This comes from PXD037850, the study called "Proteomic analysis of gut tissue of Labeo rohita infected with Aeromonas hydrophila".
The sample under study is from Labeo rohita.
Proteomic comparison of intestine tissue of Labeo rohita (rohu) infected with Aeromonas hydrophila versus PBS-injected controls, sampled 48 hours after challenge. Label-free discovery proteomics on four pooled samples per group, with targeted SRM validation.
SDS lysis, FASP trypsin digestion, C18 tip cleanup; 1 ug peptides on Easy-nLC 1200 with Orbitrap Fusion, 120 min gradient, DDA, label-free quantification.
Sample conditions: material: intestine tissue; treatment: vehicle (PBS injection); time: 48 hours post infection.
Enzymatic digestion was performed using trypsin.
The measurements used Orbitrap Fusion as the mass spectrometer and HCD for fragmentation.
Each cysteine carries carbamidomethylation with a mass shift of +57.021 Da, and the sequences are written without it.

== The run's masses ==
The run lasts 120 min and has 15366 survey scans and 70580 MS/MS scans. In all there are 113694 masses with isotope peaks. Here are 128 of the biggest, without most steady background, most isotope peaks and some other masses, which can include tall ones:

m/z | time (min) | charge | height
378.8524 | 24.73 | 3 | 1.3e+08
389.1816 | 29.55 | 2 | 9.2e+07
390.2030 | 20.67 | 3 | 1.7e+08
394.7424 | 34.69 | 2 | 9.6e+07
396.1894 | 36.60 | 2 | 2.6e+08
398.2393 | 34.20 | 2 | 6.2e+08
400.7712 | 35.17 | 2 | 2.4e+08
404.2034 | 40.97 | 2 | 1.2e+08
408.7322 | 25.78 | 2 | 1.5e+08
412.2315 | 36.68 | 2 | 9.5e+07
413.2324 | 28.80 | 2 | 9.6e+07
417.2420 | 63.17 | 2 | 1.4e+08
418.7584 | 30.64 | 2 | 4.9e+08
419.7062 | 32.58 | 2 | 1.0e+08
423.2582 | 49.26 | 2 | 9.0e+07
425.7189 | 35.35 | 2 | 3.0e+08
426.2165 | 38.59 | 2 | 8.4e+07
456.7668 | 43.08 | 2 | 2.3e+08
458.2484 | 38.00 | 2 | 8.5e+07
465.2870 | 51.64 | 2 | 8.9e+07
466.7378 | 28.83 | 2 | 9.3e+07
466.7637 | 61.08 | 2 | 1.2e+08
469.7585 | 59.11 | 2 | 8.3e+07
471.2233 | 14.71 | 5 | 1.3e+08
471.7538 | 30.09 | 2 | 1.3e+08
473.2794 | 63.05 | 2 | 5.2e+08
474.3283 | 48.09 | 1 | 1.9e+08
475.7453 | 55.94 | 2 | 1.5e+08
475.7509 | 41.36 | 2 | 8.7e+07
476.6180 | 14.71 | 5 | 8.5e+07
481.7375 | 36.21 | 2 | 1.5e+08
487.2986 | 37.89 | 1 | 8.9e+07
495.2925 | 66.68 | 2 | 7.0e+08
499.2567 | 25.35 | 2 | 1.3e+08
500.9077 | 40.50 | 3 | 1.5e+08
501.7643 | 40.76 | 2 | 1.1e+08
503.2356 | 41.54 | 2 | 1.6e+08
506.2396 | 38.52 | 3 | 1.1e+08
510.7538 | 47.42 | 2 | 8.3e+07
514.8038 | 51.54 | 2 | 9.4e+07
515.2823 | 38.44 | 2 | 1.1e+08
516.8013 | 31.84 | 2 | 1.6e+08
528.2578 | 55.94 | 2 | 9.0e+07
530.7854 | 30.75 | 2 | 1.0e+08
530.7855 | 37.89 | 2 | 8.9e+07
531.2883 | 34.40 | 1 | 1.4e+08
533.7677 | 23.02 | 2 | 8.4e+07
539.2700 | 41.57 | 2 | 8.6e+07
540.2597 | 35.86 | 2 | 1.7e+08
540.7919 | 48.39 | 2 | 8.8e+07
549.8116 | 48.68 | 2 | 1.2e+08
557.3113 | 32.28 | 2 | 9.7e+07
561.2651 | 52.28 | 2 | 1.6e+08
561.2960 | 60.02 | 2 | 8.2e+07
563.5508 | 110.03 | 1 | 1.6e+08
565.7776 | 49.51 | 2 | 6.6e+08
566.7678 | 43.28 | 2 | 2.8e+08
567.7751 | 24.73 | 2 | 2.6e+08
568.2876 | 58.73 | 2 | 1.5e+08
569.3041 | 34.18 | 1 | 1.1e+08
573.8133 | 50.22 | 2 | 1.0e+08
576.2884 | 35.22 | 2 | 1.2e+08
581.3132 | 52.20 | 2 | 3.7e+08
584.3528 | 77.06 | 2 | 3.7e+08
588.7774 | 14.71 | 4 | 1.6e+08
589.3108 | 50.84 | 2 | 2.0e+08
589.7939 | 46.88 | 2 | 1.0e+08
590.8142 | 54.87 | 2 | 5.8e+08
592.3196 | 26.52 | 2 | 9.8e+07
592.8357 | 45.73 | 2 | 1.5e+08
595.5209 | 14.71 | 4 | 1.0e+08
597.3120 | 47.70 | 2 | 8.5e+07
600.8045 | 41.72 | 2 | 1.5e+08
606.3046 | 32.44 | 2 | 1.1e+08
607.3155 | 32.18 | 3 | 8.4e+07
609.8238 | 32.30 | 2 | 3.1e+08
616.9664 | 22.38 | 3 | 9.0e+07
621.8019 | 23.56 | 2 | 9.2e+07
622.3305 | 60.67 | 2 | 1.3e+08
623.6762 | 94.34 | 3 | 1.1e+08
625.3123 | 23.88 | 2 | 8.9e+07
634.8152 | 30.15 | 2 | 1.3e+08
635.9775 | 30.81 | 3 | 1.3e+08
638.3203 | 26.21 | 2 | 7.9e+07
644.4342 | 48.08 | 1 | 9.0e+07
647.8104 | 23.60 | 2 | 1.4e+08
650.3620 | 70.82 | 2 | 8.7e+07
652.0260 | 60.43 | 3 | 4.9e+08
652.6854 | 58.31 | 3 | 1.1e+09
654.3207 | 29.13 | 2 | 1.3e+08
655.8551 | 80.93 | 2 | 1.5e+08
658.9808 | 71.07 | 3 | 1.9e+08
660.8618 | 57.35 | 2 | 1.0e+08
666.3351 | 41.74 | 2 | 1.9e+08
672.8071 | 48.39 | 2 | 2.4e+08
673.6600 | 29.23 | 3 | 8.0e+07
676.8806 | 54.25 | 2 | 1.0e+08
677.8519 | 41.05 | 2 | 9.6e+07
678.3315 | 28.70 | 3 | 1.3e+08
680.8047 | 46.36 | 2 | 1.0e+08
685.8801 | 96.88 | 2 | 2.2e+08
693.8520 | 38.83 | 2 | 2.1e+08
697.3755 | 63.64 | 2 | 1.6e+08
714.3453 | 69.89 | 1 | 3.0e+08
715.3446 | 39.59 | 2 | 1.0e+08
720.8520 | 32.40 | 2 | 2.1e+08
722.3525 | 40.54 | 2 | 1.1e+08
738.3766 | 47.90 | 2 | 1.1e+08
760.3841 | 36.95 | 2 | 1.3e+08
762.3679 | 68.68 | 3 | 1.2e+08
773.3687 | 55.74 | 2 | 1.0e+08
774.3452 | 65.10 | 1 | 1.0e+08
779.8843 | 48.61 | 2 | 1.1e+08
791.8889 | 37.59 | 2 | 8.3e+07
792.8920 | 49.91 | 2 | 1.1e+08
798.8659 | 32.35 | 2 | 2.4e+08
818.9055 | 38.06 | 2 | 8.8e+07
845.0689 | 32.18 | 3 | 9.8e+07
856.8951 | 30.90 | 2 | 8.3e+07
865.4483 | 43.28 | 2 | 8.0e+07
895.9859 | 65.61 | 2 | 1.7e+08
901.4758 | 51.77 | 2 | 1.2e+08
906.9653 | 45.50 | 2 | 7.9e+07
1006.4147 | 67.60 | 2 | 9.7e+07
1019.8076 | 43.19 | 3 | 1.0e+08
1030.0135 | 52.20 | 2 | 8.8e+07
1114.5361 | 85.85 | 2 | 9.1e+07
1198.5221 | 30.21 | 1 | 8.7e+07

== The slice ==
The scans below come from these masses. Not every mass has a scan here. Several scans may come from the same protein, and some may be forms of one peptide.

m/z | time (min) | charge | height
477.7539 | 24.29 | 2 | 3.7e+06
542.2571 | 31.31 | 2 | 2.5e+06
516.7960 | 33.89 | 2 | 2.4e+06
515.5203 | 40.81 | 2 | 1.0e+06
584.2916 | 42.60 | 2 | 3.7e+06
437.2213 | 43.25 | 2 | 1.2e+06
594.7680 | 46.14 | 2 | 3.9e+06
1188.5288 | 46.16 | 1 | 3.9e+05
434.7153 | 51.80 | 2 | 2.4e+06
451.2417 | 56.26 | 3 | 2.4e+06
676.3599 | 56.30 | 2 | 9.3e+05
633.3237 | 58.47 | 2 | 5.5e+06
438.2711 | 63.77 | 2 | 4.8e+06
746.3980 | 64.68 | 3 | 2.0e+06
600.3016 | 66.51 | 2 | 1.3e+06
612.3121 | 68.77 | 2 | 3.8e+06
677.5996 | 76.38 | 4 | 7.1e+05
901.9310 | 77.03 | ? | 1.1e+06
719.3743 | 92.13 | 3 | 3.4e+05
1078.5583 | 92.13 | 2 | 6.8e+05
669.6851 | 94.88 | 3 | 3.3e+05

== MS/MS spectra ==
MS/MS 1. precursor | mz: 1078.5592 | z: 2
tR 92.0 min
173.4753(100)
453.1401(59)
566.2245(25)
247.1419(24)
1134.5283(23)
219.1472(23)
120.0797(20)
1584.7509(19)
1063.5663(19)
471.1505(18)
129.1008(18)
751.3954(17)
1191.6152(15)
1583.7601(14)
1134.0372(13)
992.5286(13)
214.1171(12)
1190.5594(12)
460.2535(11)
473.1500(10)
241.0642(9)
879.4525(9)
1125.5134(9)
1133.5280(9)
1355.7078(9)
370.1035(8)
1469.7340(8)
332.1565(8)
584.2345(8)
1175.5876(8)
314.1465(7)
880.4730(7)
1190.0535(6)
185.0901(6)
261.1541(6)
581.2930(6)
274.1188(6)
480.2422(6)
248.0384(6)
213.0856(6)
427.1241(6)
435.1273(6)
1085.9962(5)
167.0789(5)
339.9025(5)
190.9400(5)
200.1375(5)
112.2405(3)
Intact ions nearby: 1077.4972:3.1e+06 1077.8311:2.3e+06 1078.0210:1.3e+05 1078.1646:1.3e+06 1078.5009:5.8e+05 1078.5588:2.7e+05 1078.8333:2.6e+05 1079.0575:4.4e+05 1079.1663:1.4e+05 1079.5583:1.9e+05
First choice: FVVNIDNYQALQGLTTTMK - very high
Annotation:
y4 480.24
y5 581.29
y7 751.40
y8 879.45
y9 992.53
y10 1063.57
y11 1191.62
y14 1583.76
b2 247.14
b4 460.25
y1-H2O 129.10
a2 219.15
imm(F) 120.08
y14 M+1 1584.75

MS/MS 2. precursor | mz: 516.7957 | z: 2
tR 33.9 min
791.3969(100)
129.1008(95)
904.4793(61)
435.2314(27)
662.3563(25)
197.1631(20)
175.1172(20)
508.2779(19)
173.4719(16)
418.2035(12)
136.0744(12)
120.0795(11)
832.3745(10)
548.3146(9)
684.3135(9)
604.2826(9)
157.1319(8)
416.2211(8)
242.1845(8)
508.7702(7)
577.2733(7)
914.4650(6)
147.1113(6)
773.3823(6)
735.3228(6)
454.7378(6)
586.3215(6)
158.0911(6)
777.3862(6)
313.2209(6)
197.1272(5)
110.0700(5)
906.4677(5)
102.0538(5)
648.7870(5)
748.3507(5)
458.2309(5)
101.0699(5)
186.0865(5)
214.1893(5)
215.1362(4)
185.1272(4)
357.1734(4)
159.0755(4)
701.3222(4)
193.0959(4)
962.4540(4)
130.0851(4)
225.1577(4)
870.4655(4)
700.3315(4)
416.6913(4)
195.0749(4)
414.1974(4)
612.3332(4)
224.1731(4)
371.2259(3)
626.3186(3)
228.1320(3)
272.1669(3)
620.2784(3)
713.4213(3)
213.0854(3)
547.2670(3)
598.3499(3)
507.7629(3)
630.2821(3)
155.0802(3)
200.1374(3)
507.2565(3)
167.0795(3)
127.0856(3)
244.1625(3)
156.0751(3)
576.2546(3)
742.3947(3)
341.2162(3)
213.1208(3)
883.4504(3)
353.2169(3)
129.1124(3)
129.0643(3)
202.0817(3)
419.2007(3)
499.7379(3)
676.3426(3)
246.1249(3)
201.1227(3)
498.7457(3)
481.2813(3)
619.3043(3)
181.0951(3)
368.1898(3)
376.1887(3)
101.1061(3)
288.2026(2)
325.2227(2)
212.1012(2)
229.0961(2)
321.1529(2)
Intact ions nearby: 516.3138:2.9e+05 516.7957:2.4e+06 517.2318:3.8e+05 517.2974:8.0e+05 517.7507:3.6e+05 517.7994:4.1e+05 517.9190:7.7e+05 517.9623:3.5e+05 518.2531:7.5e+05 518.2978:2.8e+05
First choice: KIENLPYR - very high
Annotation:
y1 175.12
y3 435.23
y4 548.31
y5 662.36
y6 791.40
y7 904.48
b2 242.18
b3 371.23
b5 598.35
y1-NH3 158.09
y2-NH3 321.15
y3-NH3 418.20
y6-H2O 773.38
b2-H2O 224.17
b2-NH3 225.16
b3-H2O 353.22
a1 101.11
a2 214.19
prec-NH3++ 508.28
int NL-CO 200.14
int NL 228.13
int IEN 357.17
imm(E) 102.05
imm(R) 129.11
imm(Y) 136.07

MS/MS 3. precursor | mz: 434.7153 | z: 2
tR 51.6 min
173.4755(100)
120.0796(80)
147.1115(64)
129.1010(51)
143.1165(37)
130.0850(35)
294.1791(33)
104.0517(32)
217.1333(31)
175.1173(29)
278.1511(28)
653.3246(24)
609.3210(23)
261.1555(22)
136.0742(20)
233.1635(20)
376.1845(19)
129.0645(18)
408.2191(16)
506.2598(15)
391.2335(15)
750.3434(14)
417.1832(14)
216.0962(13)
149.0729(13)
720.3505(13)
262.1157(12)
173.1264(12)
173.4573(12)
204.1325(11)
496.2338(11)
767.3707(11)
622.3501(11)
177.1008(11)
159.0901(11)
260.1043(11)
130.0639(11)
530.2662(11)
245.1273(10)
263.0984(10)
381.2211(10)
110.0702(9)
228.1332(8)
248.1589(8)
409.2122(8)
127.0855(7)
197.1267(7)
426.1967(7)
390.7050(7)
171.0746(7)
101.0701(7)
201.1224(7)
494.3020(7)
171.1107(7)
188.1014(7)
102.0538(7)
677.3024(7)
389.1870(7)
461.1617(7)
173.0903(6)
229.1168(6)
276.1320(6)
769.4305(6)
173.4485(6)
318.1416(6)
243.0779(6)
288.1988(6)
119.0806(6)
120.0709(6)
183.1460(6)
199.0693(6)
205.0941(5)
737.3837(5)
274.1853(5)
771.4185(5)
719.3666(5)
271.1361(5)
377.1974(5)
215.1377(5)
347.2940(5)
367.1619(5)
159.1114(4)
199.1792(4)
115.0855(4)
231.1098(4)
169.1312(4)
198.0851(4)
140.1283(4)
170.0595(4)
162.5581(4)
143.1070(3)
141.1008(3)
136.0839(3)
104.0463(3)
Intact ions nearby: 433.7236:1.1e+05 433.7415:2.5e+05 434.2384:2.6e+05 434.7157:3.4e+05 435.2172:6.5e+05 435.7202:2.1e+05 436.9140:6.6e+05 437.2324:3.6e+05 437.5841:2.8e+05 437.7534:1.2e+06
First choice: TNFDLMK - very high
Annotation:
y1 147.11
y2 278.15
y3 391.23
y4 506.26
y5 653.32
y6 767.37
b2 216.10
y1-H2O 129.10
y1-NH3 130.09
y6-NH3 750.34
b2-H2O 198.09
b2-NH3 199.07
b4-NH3 461.16
a2 188.10
prec-NH3++ 426.20
int FDL 376.18
imm(M) 104.05
imm(F) 120.08

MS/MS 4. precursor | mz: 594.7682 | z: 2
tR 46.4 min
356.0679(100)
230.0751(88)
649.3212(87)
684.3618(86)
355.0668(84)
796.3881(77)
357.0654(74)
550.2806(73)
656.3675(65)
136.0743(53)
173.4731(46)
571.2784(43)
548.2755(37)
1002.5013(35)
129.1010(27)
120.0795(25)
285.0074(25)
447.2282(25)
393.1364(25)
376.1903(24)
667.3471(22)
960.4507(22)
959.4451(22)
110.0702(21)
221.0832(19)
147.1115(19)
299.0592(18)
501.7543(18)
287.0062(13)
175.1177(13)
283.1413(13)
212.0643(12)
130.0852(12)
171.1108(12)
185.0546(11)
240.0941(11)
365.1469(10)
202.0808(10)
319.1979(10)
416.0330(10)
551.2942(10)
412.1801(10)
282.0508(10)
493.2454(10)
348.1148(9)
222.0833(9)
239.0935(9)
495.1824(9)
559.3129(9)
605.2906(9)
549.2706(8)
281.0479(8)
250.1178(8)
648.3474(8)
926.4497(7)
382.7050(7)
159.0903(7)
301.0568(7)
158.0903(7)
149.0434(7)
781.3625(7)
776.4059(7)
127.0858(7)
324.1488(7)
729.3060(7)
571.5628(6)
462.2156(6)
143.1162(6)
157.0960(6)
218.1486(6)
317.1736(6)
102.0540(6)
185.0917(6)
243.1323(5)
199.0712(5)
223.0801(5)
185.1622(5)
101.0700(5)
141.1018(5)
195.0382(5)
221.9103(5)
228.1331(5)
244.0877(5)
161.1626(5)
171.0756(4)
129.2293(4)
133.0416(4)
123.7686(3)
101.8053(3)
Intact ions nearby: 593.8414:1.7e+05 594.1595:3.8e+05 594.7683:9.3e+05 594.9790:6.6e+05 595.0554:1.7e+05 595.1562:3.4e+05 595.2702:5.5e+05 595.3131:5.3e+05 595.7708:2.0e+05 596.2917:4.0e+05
First choice: DNYFTTAGGSR - very high
Annotation:
y1 175.12
y4 376.19
y5 447.23
y6 548.28
y7 649.32
y8 796.39
y9 959.45
b2 230.08
b3 393.14
y1-NH3 158.09
b2-H2O 212.06
a2 202.08
a3 365.15
int YFT 412.18
imm(F) 120.08
imm(Y) 136.07
y9 M+1 960.45
Further peaks fit a co-eluting peptide: EREVGIPPEQSLETAK, 3+, precursor 594.98. Ions: y1 147.11, y2 218.15, b5 571.28, y6 648.35, b6 684.36, y7 776.41, y9 1002.50

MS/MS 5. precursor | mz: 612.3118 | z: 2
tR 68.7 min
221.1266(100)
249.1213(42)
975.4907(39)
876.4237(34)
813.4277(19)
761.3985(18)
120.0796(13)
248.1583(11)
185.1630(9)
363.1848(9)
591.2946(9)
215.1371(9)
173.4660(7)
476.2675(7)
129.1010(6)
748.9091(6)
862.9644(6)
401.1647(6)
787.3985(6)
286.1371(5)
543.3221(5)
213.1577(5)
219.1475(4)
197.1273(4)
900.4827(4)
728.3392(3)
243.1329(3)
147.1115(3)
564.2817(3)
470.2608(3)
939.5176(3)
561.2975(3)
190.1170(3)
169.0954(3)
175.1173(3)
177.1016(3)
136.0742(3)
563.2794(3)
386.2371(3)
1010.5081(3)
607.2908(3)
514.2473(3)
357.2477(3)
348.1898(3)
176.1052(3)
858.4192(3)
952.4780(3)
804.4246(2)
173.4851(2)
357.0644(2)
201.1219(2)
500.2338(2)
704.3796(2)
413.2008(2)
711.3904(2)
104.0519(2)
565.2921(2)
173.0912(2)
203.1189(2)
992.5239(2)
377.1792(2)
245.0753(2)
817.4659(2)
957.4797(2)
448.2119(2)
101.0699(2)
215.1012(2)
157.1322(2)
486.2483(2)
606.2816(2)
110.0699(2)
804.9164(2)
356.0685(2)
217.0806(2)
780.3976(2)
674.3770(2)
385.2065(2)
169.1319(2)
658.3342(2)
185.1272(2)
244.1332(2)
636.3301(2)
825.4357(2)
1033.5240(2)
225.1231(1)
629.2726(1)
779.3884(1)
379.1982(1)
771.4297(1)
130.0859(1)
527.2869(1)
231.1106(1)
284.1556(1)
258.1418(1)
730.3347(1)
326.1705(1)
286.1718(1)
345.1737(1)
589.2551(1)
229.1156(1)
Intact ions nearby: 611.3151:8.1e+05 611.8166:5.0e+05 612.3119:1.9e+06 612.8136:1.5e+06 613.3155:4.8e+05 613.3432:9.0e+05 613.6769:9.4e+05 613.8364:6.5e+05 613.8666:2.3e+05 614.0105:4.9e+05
First choice: TFVDGLDIDTK - very high
Annotation:
y1 147.11
y2 248.16
y3 363.18
y4 476.27
y5 591.29
y6 704.38
y7 761.40
y8 876.42
y9 975.49
b2 249.12
b3 348.19
y1-H2O 129.10
y1-NH3 130.09
y3-H2O 345.17
y8-H2O 858.42
y9-H2O 957.48
b2-H2O 231.11
b7-H2O 730.33
a2 221.13
int LD-CO 201.12
int VD 215.10
int DT 217.08
int LD 229.12
int DGL 286.14
int VDGL 385.21
int DGLD 401.16
imm(F) 120.08

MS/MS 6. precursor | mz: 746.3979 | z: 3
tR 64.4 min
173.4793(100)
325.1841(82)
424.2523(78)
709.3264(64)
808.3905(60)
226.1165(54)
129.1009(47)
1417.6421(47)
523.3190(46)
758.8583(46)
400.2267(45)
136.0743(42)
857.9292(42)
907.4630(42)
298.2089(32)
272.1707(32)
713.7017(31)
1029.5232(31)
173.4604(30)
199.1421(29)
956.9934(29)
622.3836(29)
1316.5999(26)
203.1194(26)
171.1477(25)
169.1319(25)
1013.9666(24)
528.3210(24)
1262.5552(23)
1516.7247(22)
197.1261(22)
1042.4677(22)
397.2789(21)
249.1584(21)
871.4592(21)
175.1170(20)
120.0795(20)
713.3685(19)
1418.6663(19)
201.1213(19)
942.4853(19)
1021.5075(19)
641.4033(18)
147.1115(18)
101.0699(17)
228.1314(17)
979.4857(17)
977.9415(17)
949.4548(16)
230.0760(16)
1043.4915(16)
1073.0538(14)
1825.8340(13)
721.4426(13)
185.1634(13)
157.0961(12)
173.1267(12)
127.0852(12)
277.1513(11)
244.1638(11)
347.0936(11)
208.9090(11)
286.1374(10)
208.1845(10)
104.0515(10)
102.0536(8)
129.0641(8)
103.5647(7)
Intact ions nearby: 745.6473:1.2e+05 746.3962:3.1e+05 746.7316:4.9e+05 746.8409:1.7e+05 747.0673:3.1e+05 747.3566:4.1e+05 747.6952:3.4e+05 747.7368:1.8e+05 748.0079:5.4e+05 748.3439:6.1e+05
First choice: VPQVVVVVTDGDSADDIKGPAR - very high
Annotation:
y1 175.12
y4 400.23
y5 528.32
y6 641.40
y8 871.46
y9 942.49
y10 1029.52
y13 1316.60
y14 1417.64
y14++ 709.33
y15 1516.72
y15++ 758.86
y16++ 808.39
y17++ 857.93
y18++ 907.46
y19++ 956.99
y21+++ 713.37
b2 197.13
b3 325.18
b4 424.25
b5 523.32
b6 622.38
a2 169.13
int VV-CO 171.15
int VT-CO 173.13
int VV 199.14
int VT 201.12
int PQ 226.12
int QV 228.13
int VVV 298.21
int VVVV 397.28
imm(Q) 101.07
y21+++ M+1 713.70

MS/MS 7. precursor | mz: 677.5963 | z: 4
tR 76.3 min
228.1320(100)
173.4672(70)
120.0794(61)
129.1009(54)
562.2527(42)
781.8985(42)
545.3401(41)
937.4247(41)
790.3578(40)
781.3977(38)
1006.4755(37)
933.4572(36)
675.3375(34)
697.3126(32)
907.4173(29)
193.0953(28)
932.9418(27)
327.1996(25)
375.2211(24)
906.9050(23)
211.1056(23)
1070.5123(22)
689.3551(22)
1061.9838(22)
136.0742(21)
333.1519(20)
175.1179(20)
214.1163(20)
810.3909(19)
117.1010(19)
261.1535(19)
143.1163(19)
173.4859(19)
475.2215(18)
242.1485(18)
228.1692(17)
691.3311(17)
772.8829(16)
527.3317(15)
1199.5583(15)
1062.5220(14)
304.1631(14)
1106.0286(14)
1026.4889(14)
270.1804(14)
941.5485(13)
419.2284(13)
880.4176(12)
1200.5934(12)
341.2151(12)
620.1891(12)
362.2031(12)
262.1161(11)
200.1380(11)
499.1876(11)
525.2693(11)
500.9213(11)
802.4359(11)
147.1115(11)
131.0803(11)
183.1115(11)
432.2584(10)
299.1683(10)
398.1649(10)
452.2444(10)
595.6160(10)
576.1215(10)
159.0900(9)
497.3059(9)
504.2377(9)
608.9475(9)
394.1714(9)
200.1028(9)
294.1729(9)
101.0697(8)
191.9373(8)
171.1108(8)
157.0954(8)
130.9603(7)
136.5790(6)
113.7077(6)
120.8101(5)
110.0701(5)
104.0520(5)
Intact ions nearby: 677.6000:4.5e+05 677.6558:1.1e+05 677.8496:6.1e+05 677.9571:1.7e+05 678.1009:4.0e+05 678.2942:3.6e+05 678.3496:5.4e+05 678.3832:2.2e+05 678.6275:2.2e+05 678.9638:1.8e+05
First choice: VQVGLAQFSTDPHKEFLIGDYTNK - very high
Annotation:
y1 147.11
y2 261.15
y2++ 131.08
y3 362.20
y6 697.31
y7 810.39
y13++ 781.40
y16++ 932.94
y17++ 1006.48
y18++ 1070.51
y19++ 1106.03
b2 228.13
b3 327.20
b5 497.31
y1-H2O 129.10
y13-NH3++ 772.88
b2-NH3 211.11
a2 200.14
int GLA 242.15
int VGL 270.18
int VGLA 341.22
imm(Q) 101.07
imm(H) 110.07
imm(F) 120.08
imm(Y) 136.07
y13++ M+1 781.90

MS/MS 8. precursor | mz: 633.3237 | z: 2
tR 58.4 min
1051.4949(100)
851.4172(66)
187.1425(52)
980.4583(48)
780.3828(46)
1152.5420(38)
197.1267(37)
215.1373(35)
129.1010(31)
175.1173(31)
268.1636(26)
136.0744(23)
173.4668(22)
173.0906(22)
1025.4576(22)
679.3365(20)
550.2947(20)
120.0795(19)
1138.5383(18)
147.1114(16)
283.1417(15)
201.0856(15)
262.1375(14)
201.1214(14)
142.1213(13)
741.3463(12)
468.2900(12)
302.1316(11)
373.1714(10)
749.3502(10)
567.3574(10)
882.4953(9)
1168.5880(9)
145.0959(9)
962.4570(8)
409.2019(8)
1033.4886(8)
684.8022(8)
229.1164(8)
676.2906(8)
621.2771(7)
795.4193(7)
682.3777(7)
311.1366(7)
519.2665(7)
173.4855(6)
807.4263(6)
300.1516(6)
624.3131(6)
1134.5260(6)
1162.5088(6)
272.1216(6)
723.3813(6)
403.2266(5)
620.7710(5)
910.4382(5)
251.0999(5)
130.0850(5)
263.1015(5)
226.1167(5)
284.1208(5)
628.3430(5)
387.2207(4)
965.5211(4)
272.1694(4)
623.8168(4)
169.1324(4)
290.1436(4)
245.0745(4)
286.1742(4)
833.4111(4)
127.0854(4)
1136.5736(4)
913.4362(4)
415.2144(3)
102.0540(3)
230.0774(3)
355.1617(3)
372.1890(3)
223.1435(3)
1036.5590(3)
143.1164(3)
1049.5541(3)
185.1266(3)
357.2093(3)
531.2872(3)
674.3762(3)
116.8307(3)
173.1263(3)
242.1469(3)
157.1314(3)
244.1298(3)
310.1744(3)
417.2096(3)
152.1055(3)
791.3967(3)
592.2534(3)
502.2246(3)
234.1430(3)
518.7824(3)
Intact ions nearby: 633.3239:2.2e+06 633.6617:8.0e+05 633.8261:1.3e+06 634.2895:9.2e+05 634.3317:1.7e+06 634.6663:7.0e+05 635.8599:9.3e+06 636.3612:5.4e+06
First choice: ITAEATEFIDR - very high
Annotation:
y1 175.12
y2 290.14
y3 403.23
y4 550.29
y5 679.34
y6 780.38
y7 851.42
y8 980.46
y9 1051.49
y10 1152.54
b2 215.14
b3 286.17
b4 415.21
y7-H2O 833.41
y7-H2O++ 417.21
y8-H2O 962.46
y9-H2O 1033.49
y10-H2O 1134.53
b2-H2O 197.13
b3-H2O 268.16
a2 187.14
a4 387.22
prec-H2O++ 624.31
int TA-CO 145.10
int TA 173.09
int AE 201.09
int ID-CO 201.12
int ID 229.12
int AEA 272.12
int TAE-H2O 284.12
int TAE 302.13
int TAEA 373.17
imm(E) 102.05
imm(F) 120.08
Further peaks fit a co-eluting peptide: KLDDLYGTWR, 2+, precursor 633.83. Ions: b3 357.21, y4 519.27, y7 910.44, y8 1025.46, y9 1138.54

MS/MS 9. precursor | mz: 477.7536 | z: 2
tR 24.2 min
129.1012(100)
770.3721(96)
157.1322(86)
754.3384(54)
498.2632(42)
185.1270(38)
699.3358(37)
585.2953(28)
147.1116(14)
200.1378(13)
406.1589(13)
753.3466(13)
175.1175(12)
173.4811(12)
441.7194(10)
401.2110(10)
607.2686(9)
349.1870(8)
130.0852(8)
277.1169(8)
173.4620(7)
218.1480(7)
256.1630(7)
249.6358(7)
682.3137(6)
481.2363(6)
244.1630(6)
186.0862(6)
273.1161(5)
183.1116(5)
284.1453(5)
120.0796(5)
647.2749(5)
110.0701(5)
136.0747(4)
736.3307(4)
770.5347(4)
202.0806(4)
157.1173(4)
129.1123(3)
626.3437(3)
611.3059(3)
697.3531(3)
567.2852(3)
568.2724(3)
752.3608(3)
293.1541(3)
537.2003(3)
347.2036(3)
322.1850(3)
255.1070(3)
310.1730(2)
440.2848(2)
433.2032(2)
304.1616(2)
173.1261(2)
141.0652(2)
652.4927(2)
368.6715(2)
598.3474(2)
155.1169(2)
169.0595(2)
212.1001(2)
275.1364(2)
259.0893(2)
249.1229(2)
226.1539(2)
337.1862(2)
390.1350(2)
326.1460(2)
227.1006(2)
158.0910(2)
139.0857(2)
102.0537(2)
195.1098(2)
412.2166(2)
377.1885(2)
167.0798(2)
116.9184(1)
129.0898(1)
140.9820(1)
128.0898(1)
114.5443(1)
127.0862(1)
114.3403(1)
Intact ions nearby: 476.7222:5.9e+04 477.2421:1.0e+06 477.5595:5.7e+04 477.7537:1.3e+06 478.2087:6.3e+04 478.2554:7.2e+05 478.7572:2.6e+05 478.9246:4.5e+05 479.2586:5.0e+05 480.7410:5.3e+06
First choice: AIANSPPER - very high
Annotation:
y1 175.12
y2 304.16
y3 401.21
y4 498.26
y4++ 249.64
y5 585.30
y5++ 293.15
y6 699.34
y7 770.37
b2 185.13
b3 256.16
y1-NH3 158.09
y4-NH3 481.24
y5-H2O 567.29
y5-NH3 568.27
y5-H2O++ 284.15
y6-NH3 682.31
y7-H2O 752.36
y7-NH3 753.35
a2 157.13
int AN 186.09
int PP 195.11
int NS 202.08
int PE 227.10
int ANS-H2O 255.11
int ANS 273.12
imm(E) 102.05
imm(R) 129.11
Further peaks fit a co-eluting peptide: AKFEEMAK, 2+, precursor 477.24. Ions: y1 147.11, b2 200.14, y2 218.15, b3 347.20, y3 349.19, y5 607.27, b6 736.33, y6 754.34

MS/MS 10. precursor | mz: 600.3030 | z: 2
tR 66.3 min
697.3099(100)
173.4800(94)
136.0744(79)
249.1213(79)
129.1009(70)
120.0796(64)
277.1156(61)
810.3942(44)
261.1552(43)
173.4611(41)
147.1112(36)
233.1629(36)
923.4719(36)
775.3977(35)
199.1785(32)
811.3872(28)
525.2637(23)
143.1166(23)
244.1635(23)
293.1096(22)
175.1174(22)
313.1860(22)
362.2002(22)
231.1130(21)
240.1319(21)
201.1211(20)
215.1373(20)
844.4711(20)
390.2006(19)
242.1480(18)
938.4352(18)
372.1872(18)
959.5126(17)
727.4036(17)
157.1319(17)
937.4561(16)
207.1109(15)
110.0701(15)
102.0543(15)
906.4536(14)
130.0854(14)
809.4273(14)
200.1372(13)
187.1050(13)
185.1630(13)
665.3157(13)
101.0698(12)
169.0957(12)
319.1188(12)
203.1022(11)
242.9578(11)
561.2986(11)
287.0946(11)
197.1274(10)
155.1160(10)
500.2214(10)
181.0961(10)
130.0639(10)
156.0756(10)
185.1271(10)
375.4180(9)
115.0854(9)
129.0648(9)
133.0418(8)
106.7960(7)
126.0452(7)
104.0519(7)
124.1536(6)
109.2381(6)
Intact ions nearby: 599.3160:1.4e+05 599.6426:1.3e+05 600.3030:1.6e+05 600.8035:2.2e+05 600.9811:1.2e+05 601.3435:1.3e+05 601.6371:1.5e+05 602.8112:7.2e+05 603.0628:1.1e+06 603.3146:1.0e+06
Compared with scan 7, this peptide measures about 1507.76 Da lighter. Shared peaks include scan 7's y1, y2, y3, y6 and y7.
First choice: EFLIGDYTNK - very high
Annotation:
y1 147.11
y2 261.16
y3 362.20
y4 525.26
y6 697.31
y7 810.39
y8 923.47
b2 277.12
b3 390.20
y1-H2O 129.10
y1-NH3 130.09
y8-NH3 906.45
b3-H2O 372.19
a1 102.05
a2 249.12
imm(F) 120.08
imm(Y) 136.07

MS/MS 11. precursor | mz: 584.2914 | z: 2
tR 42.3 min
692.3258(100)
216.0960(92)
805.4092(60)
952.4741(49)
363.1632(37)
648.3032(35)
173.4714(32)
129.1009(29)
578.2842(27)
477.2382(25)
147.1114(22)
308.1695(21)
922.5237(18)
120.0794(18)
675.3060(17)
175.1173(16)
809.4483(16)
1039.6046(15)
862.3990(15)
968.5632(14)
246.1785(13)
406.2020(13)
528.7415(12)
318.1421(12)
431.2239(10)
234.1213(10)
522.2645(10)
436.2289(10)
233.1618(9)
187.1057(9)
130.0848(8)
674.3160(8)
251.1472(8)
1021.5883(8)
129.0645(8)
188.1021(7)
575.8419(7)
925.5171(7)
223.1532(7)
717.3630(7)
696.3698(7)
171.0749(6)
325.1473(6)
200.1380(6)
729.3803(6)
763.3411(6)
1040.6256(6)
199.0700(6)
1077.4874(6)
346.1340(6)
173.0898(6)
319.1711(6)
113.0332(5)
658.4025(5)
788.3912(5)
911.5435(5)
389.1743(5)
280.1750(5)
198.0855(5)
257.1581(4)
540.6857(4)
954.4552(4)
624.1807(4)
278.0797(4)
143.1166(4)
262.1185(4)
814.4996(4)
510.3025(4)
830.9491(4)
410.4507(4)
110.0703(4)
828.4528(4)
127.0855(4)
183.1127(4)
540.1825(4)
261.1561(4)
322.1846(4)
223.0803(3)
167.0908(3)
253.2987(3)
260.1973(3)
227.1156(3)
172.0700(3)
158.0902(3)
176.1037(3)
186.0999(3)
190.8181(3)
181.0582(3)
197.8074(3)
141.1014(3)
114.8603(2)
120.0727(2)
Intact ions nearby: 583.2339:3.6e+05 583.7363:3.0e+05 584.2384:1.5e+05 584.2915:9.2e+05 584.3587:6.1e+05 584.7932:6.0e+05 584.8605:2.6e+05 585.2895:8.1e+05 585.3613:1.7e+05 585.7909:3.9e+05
First choice: TNFLNTASGSR - very high
Annotation:
y1 175.12
y3 319.17
y4 406.20
y5 477.24
y6 578.28
y7 692.33
y8 805.41
y9 952.47
b2 216.10
b3 363.16
y1-NH3 158.09
y4-NH3 389.17
y7-NH3 675.31
b2-H2O 198.09
b2-NH3 199.07
b3-NH3 346.13
a2 188.10
int TA 173.09
int FL-CO 233.16
int NF-CO 234.12
int FL 261.16
int NF 262.12
imm(F) 120.08
Further peaks fit a co-eluting peptide: KAGPGVGELIVK, 2+, precursor 584.36. Ions: y1 147.11, b2 200.14, y2 246.18, b3 257.16, b6 510.30, b9 809.45, y8 814.50, y9 911.54, b10 922.52, y10 968.56, b11 1021.59, y11 1039.60

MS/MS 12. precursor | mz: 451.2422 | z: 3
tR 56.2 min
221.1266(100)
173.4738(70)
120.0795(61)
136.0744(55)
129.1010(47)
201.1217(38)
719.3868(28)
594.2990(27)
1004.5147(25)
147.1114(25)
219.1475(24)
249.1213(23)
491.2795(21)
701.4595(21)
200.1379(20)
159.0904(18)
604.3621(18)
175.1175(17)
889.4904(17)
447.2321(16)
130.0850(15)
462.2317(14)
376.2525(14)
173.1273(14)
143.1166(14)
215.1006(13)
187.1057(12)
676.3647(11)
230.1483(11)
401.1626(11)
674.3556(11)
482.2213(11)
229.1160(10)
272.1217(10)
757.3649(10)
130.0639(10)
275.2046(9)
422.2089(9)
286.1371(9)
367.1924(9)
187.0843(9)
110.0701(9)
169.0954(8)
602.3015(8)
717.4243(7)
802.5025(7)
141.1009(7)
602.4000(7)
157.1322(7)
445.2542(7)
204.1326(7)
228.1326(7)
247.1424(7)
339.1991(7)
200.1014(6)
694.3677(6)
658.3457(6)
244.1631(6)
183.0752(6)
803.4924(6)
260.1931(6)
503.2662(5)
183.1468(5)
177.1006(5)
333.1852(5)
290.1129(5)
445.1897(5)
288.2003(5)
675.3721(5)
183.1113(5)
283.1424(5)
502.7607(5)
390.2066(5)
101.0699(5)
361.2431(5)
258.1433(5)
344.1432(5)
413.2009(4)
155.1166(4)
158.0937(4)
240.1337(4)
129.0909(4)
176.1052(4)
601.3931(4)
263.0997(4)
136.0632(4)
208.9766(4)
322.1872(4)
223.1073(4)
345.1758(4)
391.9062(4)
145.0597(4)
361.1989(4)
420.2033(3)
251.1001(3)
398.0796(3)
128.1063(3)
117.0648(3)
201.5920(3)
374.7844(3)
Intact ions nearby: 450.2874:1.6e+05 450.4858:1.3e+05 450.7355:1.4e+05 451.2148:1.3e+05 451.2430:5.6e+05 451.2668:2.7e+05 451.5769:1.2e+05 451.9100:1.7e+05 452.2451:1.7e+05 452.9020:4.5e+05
Relative to scan 5, this peptide measures about 128.10 Da heavier. Shared peaks include that scan's b2 and y1. Shifted by that mass: that scan's y2 to 376.25 (y3 here), y3 to 491.28 (y4 here), y4 to 604.36 (y5 here), y5 to 719.39 (y6 here), y7 to 889.49 (y8 here).
First choice: TFVDGLDIDTKK - very high
Annotation:
y1 147.11
y2 275.20
y3 376.25
y4 491.28
y5 604.36
y6 719.39
y8 889.49
y8++ 445.25
y9 1004.51
y9++ 502.76
b2 249.12
y1-H2O 129.10
y1-NH3 130.09
b11-H2O++ 594.30
a2 221.13
int VDG 272.12
int DGL 286.14
int DID 344.14
int DTK 345.18
int DGLD 401.16
int DIDT 445.19
imm(F) 120.08
y9++ M+1 503.27

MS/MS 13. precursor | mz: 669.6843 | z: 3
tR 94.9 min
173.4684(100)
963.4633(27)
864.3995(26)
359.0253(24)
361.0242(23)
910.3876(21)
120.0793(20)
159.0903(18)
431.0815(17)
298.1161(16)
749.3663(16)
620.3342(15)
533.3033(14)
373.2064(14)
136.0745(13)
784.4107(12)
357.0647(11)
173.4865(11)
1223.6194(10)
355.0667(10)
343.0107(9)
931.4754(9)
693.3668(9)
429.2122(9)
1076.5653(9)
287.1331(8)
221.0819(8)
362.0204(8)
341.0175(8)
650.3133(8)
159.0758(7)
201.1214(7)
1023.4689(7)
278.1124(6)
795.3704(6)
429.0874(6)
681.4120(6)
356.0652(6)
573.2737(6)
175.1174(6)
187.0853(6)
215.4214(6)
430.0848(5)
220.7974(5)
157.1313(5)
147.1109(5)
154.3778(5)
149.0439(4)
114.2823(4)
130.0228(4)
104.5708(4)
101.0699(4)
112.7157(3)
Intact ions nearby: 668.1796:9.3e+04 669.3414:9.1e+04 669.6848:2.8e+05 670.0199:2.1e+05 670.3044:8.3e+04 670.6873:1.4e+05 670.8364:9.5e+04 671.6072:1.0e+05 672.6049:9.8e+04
First choice: SAQVADIVFIVDESGSITR - very high
Annotation:
y1 175.12
y5 533.30
y6 620.33
y7 749.37
y8 864.40
y9 963.46
y10 1076.57
y11 1223.62
b2 159.08
b3 287.13
b8 784.41
b9 931.48
imm(Q) 101.07
imm(F) 120.08

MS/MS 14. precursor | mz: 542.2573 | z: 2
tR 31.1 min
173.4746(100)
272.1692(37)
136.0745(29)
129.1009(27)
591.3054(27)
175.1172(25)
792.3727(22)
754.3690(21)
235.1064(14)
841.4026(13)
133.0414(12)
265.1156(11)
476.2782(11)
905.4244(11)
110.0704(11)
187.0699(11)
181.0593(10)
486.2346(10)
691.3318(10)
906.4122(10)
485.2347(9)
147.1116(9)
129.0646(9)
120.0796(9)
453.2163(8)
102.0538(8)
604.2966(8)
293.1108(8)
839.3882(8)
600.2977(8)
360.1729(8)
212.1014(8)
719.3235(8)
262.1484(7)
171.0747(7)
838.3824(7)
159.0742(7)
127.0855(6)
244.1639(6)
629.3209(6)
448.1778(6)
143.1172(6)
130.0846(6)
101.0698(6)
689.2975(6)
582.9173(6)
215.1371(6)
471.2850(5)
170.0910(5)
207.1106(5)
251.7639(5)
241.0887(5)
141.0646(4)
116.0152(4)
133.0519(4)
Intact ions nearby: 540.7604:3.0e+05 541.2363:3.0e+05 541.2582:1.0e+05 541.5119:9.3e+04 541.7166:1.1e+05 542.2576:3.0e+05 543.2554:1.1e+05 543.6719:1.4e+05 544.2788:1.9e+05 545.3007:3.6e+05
First choice: AGNSYDSTLR - very high
Annotation:
y1 175.12
y4 476.28
y5 591.31
y6 754.37
y7 841.40
b2 129.06
a2 101.07
imm(Y) 136.07

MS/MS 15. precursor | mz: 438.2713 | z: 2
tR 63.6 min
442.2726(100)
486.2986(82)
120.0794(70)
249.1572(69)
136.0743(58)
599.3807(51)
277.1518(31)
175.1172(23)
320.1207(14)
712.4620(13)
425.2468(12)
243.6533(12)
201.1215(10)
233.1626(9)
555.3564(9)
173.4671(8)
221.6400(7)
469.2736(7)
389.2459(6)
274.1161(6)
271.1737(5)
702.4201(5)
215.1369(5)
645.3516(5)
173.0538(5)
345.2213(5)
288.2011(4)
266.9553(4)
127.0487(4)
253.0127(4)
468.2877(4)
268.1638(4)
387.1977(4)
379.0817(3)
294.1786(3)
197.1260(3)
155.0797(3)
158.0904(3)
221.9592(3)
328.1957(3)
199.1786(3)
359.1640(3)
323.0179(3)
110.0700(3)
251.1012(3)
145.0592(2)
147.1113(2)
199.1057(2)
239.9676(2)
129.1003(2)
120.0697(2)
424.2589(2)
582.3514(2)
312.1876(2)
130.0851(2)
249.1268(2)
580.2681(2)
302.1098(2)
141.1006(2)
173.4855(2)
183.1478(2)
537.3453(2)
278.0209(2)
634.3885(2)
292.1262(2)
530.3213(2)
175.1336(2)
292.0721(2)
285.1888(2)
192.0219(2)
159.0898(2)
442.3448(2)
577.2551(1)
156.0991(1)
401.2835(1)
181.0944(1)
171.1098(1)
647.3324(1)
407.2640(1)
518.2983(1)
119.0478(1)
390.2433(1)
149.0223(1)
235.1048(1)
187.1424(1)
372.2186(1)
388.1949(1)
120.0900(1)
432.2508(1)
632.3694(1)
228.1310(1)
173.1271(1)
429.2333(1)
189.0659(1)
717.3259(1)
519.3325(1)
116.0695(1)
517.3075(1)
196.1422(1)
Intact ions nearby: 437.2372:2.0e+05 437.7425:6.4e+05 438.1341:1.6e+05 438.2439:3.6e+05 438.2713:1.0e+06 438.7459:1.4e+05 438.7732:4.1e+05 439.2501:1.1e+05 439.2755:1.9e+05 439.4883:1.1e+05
First choice: YLLPTIR - very high
Annotation:
y1 175.12
y2 288.20
y3 389.25
y4 486.30
y4++ 243.65
y5 599.38
y6 712.46
b2 277.15
y1-NH3 158.09
y2-NH3 271.17
y3-NH3 372.22
y4-H2O 468.29
y5-NH3 582.35
b4-H2O 469.27
a2 249.16
int PT-CO 171.11
int PT-H2O 181.09
int TI-CO 187.14
int TI-H2O 197.13
int PT 199.11
int TI 215.14
int LPT-H2O 294.18
int LPT 312.19
imm(Y) 136.07
Further peaks fit a co-eluting peptide: GDFIPGLR, 2+, precursor 437.74. Ions: b2 173.05, b3 320.12, y3 345.22, y4 442.27, y5 555.36, y6 702.42

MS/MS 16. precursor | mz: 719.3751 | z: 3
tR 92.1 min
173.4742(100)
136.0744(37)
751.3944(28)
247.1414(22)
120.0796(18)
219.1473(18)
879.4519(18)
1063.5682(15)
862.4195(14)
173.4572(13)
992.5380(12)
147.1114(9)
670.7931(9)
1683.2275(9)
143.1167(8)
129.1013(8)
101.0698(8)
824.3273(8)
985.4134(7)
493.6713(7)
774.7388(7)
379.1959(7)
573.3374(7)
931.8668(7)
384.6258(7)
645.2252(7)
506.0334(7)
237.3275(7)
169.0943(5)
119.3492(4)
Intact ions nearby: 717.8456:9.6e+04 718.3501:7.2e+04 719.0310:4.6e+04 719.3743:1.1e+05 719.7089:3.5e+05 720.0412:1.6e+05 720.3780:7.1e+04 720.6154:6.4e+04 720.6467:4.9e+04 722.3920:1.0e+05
The same neutral mass as scan 1, in a different charge state and at about the same time. The peaks in common include scan 1's b2, y7, y8, y9 and y10.
First choice: FVVNIDNYQALQGLTTTMK - high
Annotation:
y1 147.11
y3 379.20
y7 751.39
y8 879.45
y9 992.54
y10 1063.57
b2 247.14
b5 573.34
y1-H2O 129.10
y8-NH3 862.42
a2 219.15
imm(Q) 101.07
imm(F) 120.08
imm(Y) 136.07

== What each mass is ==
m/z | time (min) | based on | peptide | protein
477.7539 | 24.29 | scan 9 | AIANSPPER | Collagen alpha-6(VI) chain (A0ABQ8LZM1)
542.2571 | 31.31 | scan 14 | AGNSYDSTLR | Collagen alpha-6(VI) chain (A0ABQ8LZM1)
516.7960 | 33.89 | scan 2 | KIENLPYR | Collagen alpha-6(VI) chain (A0ABQ8LZM1)
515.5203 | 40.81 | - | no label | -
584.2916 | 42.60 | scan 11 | TNFLNTASGSR | Collagen alpha-6(VI) chain (A0ABQ8LZM1)
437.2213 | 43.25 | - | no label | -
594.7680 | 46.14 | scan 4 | DNYFTTAGGSR | Collagen alpha-6(VI) chain (A0ABQ8LZM1)
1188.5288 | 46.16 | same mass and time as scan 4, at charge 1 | DNYFTTAGGSR | Collagen alpha-6(VI) chain (A0ABQ8LZM1)
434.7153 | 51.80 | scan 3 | TNFDLMK | Collagen alpha-6(VI) chain (A0ABQ8LZM1)
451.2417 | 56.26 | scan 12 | TFVDGLDIDTKK | Collagen alpha-6(VI) chain (A0ABQ8LZM1)
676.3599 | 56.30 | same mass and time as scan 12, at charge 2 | TFVDGLDIDTKK | Collagen alpha-6(VI) chain (A0ABQ8LZM1)
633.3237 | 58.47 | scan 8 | ITAEATEFIDR | Collagen alpha-6(VI) chain (A0ABQ8LZM1)
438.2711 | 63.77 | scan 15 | YLLPTIR | Collagen alpha-6(VI) chain (A0ABQ8LZM1)
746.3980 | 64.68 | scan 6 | VPQVVVVVTDGDSADDIKGPAR | Collagen alpha-6(VI) chain (A0ABQ8LZM1)
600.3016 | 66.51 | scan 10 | EFLIGDYTNK | Collagen alpha-6(VI) chain (A0ABQ8LZM1)
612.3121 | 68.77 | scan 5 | TFVDGLDIDTK | Collagen alpha-6(VI) chain (A0ABQ8LZM1)
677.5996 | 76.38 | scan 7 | VQVGLAQFSTDPHKEFLIGDYTNK | Collagen alpha-6(VI) chain (A0ABQ8LZM1)
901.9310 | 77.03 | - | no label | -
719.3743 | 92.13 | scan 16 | FVVNIDNYQALQGLTTTMK | Collagen alpha-6(VI) chain (A0ABQ8LZM1)
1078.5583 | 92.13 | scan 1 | FVVNIDNYQALQGLTTTMK | Collagen alpha-6(VI) chain (A0ABQ8LZM1)
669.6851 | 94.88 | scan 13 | SAQVADIVFIVDESGSITR | Collagen alpha-6(VI) chain (A0ABQ8LZM1)

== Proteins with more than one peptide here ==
- Scans 1, 2, 3, 4, 5, 6, 7, 8, 9, 10, 11, 12, 13, 14, 15 and 16: 15 peptides of Collagen alpha-6(VI) chain (H4Q32_017381, A0ABQ8LZM1). These scans cover residues 3-38, 44-51, 66-76, 81-102, 126-153, 229-239, 259-269, 283-292, 315-321 and 355-380 of its 2437 residues.